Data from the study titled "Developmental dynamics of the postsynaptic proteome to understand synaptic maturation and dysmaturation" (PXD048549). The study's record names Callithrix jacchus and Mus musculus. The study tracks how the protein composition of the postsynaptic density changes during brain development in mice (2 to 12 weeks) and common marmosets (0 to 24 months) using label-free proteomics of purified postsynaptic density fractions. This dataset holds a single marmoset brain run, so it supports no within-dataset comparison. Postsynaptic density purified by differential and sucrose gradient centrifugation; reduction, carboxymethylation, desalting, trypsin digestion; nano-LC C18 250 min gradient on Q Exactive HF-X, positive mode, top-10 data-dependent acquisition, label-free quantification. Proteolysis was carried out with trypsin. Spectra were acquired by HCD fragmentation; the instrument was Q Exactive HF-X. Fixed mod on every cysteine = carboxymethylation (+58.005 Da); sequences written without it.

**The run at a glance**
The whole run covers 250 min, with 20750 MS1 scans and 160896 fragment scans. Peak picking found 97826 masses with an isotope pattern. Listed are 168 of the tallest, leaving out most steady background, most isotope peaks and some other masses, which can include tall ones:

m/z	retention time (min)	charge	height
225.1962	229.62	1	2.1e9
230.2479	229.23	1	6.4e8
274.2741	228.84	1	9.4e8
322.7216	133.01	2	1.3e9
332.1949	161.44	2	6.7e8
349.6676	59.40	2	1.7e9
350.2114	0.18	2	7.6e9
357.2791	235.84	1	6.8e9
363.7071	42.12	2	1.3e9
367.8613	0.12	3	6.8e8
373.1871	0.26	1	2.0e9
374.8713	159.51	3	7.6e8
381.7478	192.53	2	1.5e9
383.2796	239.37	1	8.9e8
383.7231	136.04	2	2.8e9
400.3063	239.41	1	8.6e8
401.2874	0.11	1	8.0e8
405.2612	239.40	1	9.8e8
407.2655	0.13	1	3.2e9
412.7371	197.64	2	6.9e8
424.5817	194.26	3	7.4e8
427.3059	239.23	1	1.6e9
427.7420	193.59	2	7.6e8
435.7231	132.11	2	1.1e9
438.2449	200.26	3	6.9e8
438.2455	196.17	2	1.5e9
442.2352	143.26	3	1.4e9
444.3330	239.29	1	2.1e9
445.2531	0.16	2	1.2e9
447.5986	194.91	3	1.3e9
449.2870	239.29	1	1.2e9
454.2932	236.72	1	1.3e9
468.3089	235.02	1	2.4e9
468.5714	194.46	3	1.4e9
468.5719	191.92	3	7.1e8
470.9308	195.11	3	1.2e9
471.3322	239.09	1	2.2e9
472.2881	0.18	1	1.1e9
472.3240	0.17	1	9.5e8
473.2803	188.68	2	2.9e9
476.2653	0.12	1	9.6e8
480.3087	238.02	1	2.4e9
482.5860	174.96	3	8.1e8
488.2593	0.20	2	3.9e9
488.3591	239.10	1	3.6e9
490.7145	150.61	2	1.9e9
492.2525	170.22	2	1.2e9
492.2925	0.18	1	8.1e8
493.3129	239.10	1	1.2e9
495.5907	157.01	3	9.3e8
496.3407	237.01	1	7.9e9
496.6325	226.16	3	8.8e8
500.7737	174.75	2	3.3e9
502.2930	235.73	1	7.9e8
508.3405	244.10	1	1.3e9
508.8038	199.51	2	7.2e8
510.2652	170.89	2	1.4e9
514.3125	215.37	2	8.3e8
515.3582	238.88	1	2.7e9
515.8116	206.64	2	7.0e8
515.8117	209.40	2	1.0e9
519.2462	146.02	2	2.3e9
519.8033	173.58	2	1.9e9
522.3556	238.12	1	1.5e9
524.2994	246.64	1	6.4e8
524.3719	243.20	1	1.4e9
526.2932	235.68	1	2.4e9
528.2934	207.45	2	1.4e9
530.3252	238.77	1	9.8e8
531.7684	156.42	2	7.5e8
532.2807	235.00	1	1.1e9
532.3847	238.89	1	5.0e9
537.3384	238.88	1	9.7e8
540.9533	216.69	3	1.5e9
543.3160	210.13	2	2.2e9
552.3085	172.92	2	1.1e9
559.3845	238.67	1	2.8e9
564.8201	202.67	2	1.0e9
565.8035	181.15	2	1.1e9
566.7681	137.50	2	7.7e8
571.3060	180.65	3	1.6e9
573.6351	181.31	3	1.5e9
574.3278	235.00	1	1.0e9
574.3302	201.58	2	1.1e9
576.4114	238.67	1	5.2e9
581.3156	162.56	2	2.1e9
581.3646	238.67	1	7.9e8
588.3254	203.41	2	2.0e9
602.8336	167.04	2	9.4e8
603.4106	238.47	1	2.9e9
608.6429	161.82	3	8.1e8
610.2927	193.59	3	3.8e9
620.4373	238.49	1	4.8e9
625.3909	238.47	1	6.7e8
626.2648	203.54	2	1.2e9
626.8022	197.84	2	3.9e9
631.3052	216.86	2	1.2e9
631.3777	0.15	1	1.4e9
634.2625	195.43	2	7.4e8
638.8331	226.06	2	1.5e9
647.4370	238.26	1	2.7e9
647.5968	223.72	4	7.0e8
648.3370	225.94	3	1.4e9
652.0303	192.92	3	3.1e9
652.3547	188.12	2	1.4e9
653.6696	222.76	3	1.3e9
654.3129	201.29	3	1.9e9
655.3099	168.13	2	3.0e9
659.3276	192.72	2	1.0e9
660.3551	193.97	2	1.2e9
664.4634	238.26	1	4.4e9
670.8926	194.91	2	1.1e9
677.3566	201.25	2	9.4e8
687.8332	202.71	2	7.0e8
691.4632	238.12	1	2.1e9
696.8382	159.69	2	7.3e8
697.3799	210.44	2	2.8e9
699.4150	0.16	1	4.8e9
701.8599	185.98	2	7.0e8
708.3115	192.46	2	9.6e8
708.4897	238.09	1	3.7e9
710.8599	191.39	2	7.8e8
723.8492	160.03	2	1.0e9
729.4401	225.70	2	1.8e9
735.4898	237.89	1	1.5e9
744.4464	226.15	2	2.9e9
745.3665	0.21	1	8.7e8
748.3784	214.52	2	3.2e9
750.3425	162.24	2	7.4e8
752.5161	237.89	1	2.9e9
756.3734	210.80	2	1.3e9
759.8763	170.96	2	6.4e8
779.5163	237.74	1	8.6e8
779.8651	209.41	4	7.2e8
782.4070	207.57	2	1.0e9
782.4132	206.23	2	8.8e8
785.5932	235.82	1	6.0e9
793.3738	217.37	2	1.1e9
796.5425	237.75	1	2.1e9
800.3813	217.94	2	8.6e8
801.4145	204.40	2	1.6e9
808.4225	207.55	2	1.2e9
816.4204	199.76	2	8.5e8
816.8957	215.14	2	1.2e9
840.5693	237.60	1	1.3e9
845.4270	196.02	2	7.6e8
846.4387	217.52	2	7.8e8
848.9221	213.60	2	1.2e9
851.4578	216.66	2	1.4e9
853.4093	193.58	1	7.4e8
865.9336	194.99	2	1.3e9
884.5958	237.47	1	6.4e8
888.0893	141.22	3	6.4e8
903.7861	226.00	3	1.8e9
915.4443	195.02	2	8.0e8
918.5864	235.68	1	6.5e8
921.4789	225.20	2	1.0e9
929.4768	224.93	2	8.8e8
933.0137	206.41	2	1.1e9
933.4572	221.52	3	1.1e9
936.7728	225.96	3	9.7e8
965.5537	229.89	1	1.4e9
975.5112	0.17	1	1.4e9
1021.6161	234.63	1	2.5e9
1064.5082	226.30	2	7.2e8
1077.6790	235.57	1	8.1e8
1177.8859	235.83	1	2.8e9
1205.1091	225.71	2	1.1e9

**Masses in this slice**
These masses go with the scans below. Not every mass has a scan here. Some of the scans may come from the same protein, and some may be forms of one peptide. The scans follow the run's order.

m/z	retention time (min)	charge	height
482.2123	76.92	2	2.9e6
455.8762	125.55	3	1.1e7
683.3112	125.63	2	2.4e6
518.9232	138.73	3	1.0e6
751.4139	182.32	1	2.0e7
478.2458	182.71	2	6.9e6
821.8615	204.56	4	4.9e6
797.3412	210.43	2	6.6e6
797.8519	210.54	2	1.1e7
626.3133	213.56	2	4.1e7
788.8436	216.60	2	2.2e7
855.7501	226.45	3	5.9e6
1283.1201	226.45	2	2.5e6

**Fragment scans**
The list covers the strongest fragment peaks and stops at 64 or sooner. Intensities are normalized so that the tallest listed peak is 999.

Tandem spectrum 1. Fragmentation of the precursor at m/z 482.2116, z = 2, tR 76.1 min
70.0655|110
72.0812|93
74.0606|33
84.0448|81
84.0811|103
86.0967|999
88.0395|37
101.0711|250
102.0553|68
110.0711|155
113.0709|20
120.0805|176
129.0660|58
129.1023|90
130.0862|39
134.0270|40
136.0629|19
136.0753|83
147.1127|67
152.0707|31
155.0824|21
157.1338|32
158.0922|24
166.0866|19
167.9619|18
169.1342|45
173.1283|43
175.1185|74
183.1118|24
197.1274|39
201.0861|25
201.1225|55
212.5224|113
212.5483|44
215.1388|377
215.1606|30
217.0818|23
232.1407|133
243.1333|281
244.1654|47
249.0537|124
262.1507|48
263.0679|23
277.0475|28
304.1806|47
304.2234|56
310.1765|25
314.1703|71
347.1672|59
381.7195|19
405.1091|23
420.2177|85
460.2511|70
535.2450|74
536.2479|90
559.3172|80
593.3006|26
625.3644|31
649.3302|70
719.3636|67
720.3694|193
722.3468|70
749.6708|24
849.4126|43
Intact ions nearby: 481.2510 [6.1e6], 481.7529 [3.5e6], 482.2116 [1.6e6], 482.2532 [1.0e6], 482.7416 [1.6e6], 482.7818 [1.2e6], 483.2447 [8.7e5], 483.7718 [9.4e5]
Peak annotations:
ion	m/z
imm V	72.08
imm Q-NH3	84.04
imm L/I	86.10
a1	88.04
imm Q	101.07
y1-NH3	158.09
y1	175.12
y2	232.14
a2	249.05
b2	277.05
y3	347.17
b3	405.11
y4	460.25
y5	559.32
Match: DCQVIDGR
Certainty: high, 99%
Likely also present: LEALDASSR (2+, m/z 481.25): b2 243.13, y2 262.15, b3 314.17, y4 420.22, y5 535.25, y7 719.36

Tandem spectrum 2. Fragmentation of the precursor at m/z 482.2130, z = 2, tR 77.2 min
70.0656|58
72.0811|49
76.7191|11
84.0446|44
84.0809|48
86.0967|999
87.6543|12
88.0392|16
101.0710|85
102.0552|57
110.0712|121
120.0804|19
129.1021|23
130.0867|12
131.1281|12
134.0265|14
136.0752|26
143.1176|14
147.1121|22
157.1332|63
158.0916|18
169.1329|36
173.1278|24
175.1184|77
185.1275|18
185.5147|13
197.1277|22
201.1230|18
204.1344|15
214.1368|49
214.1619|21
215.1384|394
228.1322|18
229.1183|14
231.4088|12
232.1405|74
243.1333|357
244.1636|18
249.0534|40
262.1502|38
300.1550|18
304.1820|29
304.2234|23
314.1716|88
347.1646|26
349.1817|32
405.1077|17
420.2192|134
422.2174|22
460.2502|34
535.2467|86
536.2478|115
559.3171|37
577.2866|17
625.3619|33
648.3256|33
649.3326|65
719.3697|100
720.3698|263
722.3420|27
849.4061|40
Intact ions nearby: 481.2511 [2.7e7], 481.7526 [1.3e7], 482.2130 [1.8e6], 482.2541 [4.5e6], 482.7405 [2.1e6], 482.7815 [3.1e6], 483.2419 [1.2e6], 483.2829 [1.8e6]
The same precursor as scan 1. Recurring here: that scan's b3, y1, y2, y3, y4 and y5.
Peak annotations:
ion	m/z
imm V	72.08
imm Q-NH3	84.04
imm L/I	86.10
a1	88.04
imm Q	101.07
y1-NH3	158.09
y1	175.12
y2	232.14
a2	249.05
y3	347.16
b3	405.11
y4	460.25
y5	559.32
Match: DCQVIDGR
Certainty: fairly high, 95%
Likely also present: LEALDASSR (2+, m/z 481.25): b2 243.13, y2 262.15, b3 314.17, y3 349.18, y4 420.22, y5 535.25, y6 648.33, y7 719.37

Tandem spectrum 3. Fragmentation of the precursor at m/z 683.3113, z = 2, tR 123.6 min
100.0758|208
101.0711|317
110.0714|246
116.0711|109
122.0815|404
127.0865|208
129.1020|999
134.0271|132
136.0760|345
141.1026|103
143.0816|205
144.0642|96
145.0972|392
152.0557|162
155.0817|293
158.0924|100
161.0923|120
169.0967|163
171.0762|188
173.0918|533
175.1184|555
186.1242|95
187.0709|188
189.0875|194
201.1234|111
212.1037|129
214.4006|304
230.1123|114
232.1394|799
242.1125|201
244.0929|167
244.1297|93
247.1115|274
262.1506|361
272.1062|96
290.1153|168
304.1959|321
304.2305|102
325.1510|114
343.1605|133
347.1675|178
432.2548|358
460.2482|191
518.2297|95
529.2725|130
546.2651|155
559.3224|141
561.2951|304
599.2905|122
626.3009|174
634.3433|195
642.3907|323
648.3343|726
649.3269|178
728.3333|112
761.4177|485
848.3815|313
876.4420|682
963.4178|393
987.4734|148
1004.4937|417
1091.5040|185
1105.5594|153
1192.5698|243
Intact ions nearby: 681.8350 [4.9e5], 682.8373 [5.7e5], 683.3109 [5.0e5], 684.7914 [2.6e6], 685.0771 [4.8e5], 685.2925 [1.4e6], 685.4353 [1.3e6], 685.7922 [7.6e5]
Relative to scan 2, this peptide measures about 402.20 Da heavier. Shared peaks include that scan's y1, y2, y3, y4 and y5.
Peak annotations:
ion	m/z
imm Q	101.07
y1-NH3	158.09
y1	175.12
y2	232.14
a2	247.11
y3	347.17
y4	460.25
b4	518.23
y9 2+	546.27
y5	559.32
y7	848.38
y8	963.42
y9	1091.50
Match: LCKDCQVIDGR
Certainty: high, 99%

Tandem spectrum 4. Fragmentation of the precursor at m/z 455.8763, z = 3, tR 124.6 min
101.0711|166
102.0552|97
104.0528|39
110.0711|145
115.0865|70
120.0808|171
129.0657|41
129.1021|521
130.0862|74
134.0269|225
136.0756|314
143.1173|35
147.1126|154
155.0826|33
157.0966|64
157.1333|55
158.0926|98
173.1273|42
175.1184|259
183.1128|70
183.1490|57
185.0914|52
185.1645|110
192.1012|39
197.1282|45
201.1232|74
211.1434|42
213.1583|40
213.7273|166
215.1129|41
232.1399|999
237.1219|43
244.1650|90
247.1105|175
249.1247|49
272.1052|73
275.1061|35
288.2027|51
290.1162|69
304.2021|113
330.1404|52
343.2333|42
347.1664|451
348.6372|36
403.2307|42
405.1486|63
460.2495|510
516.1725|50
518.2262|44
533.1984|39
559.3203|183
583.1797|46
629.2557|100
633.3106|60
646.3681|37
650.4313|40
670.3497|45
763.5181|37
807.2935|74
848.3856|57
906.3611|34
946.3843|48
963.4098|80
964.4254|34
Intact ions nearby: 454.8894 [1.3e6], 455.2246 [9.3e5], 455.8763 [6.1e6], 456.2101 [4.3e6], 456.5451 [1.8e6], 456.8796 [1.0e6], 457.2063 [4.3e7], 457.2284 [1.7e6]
The same neutral mass as scan 3, in a different charge state. The peaks in common include that scan's b4, y1, y2, y3, y4, y5, y7 and y8.
Peak annotations:
ion	m/z
imm Q	101.07
y1-NH3	158.09
y1	175.12
int. VI-CO	185.16
int. VI	213.16
y2-NH3	215.11
y2	232.14
a2	247.11
b2	275.11
int. CK	290.12
y3-NH3	330.14
y3	347.17
y4	460.25
b4	518.23
int. KDCQ	533.20
y5	559.32
y6-NH3	670.35
b6	807.29
y7	848.39
b7	906.36
y8-NH3	946.38
y8	963.41
Match: LCKDCQVIDGR
Certainty: high, 99%

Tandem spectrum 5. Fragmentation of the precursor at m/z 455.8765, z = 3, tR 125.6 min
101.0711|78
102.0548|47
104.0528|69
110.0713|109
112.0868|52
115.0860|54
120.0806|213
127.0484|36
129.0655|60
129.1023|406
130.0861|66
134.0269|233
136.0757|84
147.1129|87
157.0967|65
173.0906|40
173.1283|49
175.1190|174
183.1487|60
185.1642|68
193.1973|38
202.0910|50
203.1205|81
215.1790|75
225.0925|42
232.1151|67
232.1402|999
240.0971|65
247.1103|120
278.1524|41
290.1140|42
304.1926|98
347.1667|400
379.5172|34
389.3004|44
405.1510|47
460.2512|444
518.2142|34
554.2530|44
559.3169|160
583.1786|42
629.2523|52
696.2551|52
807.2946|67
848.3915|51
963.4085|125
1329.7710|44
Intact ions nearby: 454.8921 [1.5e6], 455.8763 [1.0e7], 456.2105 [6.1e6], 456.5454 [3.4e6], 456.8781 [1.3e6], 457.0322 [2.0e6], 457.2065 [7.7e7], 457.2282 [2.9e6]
The same neutral mass as scan 3, in a different charge state, but 2 min later. Shared peaks include scan 3's y1, y2, y3, y4, y5, y7 and y8.
Peak annotations:
ion	m/z
imm Q	101.07
imm R-NH3	112.09
y1	175.12
y2	232.14
a2	247.11
int. CK	290.11
y3	347.17
y4	460.25
y5	559.32
b6	807.29
y7	848.39
y8	963.41
Match: LCKDCQVIDGR
Certainty: high, 99%

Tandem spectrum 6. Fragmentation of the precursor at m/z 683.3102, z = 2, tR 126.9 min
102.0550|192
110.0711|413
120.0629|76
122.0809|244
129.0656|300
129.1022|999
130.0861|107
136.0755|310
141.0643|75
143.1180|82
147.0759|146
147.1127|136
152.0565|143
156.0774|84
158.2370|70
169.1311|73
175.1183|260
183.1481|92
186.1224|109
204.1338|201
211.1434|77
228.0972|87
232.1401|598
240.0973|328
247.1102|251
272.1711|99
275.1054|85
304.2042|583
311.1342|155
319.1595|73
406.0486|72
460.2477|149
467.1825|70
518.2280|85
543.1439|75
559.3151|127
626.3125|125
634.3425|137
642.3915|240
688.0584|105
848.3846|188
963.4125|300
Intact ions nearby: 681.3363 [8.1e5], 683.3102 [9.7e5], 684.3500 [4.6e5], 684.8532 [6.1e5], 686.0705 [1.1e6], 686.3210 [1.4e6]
The same neutral mass as scan 4, at another charge, but 2 min later. Recurring here: scan 4's b2, b4, y1, y2, y4, y5, y7 and y8.
Peak annotations:
ion	m/z
y1	175.12
y2	232.14
a2	247.11
b2	275.11
y4	460.25
b4	518.23
y5	559.32
y7	848.38
y8	963.41
Match: LCKDCQVIDGR
Certainty: high, 99%

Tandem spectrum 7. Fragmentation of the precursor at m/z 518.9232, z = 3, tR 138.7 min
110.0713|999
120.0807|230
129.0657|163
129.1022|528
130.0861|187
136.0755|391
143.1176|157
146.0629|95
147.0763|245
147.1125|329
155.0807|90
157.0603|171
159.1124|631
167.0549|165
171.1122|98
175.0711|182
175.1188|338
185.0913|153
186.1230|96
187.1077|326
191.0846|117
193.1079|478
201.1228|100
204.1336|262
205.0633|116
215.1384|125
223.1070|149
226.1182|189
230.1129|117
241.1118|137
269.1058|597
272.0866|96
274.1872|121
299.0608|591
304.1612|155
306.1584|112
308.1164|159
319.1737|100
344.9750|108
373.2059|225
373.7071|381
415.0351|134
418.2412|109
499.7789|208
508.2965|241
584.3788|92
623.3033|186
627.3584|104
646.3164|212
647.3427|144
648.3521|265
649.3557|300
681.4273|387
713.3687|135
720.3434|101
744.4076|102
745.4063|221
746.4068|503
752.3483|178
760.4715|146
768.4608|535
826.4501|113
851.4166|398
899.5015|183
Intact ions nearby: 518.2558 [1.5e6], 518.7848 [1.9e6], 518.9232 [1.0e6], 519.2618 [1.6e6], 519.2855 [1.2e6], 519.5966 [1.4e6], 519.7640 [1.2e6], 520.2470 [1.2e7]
Peak annotations: none
Match: no peptide assigned

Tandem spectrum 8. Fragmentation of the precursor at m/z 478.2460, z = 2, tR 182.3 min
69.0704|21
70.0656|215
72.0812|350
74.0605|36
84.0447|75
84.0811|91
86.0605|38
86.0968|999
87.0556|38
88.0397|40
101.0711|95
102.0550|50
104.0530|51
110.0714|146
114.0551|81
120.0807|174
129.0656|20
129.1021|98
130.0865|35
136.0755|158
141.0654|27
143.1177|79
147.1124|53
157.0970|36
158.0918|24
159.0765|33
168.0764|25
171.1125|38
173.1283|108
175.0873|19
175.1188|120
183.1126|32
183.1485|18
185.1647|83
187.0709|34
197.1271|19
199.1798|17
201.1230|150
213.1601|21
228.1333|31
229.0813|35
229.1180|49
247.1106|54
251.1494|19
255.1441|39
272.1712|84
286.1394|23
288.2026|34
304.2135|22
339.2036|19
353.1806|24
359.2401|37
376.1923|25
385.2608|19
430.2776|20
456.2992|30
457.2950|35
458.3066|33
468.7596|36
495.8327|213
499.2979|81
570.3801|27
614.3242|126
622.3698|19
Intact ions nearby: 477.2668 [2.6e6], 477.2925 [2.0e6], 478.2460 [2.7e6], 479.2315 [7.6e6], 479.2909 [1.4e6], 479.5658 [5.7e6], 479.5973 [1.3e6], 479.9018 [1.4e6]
Peak annotations:
ion	m/z
imm P	70.07
a1	86.06
imm L/I	86.10
imm N	87.06
imm D	88.04
b1	114.06
y1-NH3	158.09
y1	175.12
b2	229.08
y2-NH3	255.14
y2	272.17
y4	499.30
y5	614.32
Match: (ac)-ADIDNLPR
Certainty: high, 99%

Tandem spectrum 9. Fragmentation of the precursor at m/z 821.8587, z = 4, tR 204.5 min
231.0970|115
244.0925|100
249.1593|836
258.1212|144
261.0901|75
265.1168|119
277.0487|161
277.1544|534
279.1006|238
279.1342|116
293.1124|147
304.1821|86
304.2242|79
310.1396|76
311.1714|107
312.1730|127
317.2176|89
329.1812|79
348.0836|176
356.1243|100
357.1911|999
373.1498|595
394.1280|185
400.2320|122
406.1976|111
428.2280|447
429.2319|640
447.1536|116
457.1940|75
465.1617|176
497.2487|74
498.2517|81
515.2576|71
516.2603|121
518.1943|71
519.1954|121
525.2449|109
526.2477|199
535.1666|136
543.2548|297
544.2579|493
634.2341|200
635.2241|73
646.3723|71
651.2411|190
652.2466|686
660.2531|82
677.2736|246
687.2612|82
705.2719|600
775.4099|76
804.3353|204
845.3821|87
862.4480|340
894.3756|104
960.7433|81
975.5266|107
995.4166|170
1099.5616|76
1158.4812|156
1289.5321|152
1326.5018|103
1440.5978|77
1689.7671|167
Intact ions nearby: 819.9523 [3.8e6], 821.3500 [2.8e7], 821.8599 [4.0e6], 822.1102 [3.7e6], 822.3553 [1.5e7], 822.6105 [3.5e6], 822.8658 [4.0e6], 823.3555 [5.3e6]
Peak annotations:
ion	m/z
a2	249.16
b2	277.15
b3	406.20
y5	646.37
y6	775.41
y14 2+	845.38
y7	862.45
y21 3+	894.38
y8	975.53
y14	1689.77
Match: IYEPTEEECEWKPDEEDEISEELKEK
Certainty: fairly high, 90%

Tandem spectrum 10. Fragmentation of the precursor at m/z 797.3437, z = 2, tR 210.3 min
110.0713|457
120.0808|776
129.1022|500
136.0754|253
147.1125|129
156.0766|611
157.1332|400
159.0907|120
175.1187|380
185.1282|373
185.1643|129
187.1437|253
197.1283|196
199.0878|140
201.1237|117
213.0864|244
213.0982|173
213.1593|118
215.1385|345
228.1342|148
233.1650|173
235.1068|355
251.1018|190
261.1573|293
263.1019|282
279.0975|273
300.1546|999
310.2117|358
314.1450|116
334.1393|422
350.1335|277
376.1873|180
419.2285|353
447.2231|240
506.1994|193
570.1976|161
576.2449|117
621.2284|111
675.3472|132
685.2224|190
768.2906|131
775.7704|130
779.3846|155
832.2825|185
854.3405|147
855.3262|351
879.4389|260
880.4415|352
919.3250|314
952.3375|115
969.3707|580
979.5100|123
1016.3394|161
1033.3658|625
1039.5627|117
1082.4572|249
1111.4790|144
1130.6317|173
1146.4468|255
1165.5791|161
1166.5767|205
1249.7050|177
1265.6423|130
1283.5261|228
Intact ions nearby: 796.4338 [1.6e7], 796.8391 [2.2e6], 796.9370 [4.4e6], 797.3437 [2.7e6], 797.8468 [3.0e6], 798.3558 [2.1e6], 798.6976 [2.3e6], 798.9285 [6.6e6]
Peak annotations:
ion	m/z
imm F	120.08
a2	157.13
y1	175.12
b2	185.13
b3	300.15
int. ADF	334.14
int. SFD	350.13
int. DFL	376.19
a4	419.23
b4	447.22
y4-CH4SO	506.20
y4	570.20
y5-CH4SO	621.23
y5	685.22
y6-CH4SO	768.29
y6	832.28
y7-CH4SO	855.33
y7	919.33
y8-CH4SO	969.37
y8-NH3	1016.34
y8	1033.37
y9-CH4SO	1082.46
y9	1146.45
Match: IADFLNSFDM(ox)SCR via the M+1 peak
Certainty: high, 99%

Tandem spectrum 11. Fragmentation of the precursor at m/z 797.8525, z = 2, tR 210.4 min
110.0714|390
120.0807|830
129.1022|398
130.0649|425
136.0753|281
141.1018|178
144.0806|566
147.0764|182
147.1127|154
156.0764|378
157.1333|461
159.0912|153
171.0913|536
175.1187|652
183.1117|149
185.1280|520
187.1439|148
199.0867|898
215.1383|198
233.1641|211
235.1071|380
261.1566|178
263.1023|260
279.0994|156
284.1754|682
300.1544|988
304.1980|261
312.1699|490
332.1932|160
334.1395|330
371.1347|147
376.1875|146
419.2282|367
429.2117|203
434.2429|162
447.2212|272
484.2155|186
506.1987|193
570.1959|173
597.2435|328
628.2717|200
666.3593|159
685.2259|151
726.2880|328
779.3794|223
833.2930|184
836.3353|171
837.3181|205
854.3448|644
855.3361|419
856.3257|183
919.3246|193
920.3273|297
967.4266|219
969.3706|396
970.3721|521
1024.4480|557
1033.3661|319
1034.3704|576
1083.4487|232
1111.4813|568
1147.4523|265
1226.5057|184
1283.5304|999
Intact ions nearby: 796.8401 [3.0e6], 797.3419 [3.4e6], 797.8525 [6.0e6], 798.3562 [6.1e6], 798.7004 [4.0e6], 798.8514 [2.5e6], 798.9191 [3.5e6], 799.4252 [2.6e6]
Peak annotations:
ion	m/z
imm F	120.08
a2	157.13
y1	175.12
b2	185.13
b3	300.15
int. ADF	334.14
int. DFL	376.19
a4	419.23
b4-H2O	429.21
b4	447.22
y4-CH4SO	506.20
y4	570.20
y5	685.23
y7	919.32
y7 iso1	920.33
y8-CH4SO	969.37
y8-CH4SO iso1	970.37
y8	1033.37
y8 iso1	1034.37
Match: IADFLNSFDM(ox)SCR via the M+2 peak
Certainty: fairly high, 90%

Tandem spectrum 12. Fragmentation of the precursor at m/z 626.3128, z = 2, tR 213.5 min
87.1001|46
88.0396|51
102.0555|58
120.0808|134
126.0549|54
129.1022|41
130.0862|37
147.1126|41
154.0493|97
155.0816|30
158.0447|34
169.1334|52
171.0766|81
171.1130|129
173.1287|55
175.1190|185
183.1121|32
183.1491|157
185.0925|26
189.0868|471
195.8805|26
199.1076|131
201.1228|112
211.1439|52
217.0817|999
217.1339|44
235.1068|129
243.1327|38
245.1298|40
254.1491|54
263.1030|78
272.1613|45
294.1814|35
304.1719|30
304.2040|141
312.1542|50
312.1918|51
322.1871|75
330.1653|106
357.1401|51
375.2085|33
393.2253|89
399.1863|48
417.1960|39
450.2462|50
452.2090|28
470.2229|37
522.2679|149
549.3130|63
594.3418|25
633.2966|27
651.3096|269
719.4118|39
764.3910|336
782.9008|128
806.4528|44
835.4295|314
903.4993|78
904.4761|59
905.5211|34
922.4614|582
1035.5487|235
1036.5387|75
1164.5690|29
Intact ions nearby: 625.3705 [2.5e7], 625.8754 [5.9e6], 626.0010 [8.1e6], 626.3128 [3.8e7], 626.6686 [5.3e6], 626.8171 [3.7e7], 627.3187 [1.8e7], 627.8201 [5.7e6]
Peak annotations:
ion	m/z
imm E	102.06
imm F	120.08
int. LS-CO	173.13
y1	175.12
int. LS-H2O	183.11
a2	189.09
int. LS	201.12
b2	217.08
int. EL	243.13
int. LSA-H2O	254.15
int. LSA	272.16
b3-H2O	312.15
y2	322.19
b3	330.17
y3	393.23
b4-H2O	399.19
b4	417.20
b5-H2O	470.22
y4	522.27
y5-H2O	633.30
y5	651.31
y6	764.39
y7	835.43
y8	922.46
y9	1035.55
Match: SELSALEEAFR
Certainty: high, 99%

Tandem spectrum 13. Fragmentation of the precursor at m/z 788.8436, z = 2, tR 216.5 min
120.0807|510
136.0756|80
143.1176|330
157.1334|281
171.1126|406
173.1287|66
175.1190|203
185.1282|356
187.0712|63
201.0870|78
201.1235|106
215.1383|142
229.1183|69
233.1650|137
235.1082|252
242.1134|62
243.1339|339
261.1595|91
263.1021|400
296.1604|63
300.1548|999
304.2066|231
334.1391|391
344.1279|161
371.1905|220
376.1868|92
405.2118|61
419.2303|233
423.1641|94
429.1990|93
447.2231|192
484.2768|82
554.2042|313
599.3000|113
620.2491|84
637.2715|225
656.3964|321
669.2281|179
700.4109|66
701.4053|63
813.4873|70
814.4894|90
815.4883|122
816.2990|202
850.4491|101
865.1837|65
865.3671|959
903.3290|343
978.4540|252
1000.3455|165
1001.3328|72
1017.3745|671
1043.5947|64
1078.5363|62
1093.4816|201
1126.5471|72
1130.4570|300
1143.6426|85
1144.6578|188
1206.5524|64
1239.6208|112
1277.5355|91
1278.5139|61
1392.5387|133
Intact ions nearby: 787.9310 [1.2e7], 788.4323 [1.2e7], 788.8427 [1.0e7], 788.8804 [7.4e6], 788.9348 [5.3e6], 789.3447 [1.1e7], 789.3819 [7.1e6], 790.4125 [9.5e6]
Peak annotations:
ion	m/z
imm F	120.08
a2	157.13
y1	175.12
b2	185.13
b3	300.15
int. ADF	334.14
int. DFL	376.19
a4	419.23
y3	423.16
b4	447.22
y4	554.20
y5	669.23
y6	816.30
y7	903.33
y8-NH3	1000.35
y8	1017.37
y9	1130.46
y10	1277.54
y11	1392.54
Match: IADFLNSFDMSCR
Certainty: high, 99%

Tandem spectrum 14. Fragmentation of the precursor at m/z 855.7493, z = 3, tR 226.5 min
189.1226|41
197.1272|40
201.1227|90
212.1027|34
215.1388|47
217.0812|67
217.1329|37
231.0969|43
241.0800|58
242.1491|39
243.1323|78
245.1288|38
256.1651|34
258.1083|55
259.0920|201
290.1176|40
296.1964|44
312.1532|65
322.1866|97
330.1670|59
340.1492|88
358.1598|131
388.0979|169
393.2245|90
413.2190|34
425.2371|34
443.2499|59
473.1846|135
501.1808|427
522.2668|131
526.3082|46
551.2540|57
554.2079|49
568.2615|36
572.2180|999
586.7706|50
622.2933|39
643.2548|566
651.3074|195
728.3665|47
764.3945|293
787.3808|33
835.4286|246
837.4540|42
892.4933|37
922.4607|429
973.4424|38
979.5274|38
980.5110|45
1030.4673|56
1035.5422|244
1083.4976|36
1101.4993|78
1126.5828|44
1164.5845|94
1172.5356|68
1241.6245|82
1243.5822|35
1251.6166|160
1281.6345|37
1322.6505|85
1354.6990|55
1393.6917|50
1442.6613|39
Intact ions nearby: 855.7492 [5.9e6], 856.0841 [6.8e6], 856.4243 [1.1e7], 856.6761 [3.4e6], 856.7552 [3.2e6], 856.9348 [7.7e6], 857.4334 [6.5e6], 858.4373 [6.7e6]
Compared with scan 12, the neutral mass is about 1313.62 Da heavier. Recurring here: that scan's y2, y3, y4, y5, y6, y7, y8 and y9.
Peak annotations:
ion	m/z
b2	201.12
int. EGA	258.11
b3-H2O	296.20
int. SLE-H2O	312.15
y2	322.19
int. SLE	330.17
y3	393.22
b4-H2O	425.24
b4	443.25
y4	522.27
y5	651.31
y6	764.39
b8	787.38
y7	835.43
y8	922.46
b10	973.44
b11	1030.47
y9	1035.54
b12-H2O	1083.50
b12	1101.50
y10	1164.58
b13	1172.54
b14	1243.58
y11	1251.62
y12	1322.65
y13	1393.69
Match: LSLESEGAGEGAAAASELSALEEAFR
Certainty: high, 99%

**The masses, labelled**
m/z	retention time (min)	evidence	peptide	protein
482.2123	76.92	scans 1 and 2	DCQVIDGR	TPPP
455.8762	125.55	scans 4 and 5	LCKDCQVIDGR	TPPP
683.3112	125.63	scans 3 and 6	LCKDCQVIDGR	TPPP
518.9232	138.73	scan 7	unknown	-
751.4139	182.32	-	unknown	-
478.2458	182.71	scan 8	(ac)-ADIDNLPR	NAP1L1
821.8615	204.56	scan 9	IYEPTEEECEWKPDEEDEISEELKEK	NAP1L1
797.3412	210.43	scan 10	IADFLNSFDM(ox)SCR via the M+1 peak	BRK1
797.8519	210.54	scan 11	IADFLNSFDM(ox)SCR via the M+2 peak	BRK1
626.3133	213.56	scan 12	SELSALEEAFR	TPPP
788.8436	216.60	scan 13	IADFLNSFDMSCR	BRK1
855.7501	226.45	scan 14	LSLESEGAGEGAAAASELSALEEAFR	TPPP
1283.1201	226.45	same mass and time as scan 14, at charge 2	LSLESEGAGEGAAAASELSALEEAFR	TPPP

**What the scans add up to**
- Scans 1, 2, 3, 4, 5, 6, 12 and 14: 4 peptides of Tubulin polymerization-promoting protein (TPPP, U3C144). These scans cover residues 31-56 and 79-89 of its 219 residues.
- Scans 8 and 9: 2 peptides of Nucleosome assembly protein 1 like 1 (NAP1L1, F7AXP6). These scans cover residues 2-9 and 61-86 of its 328 residues.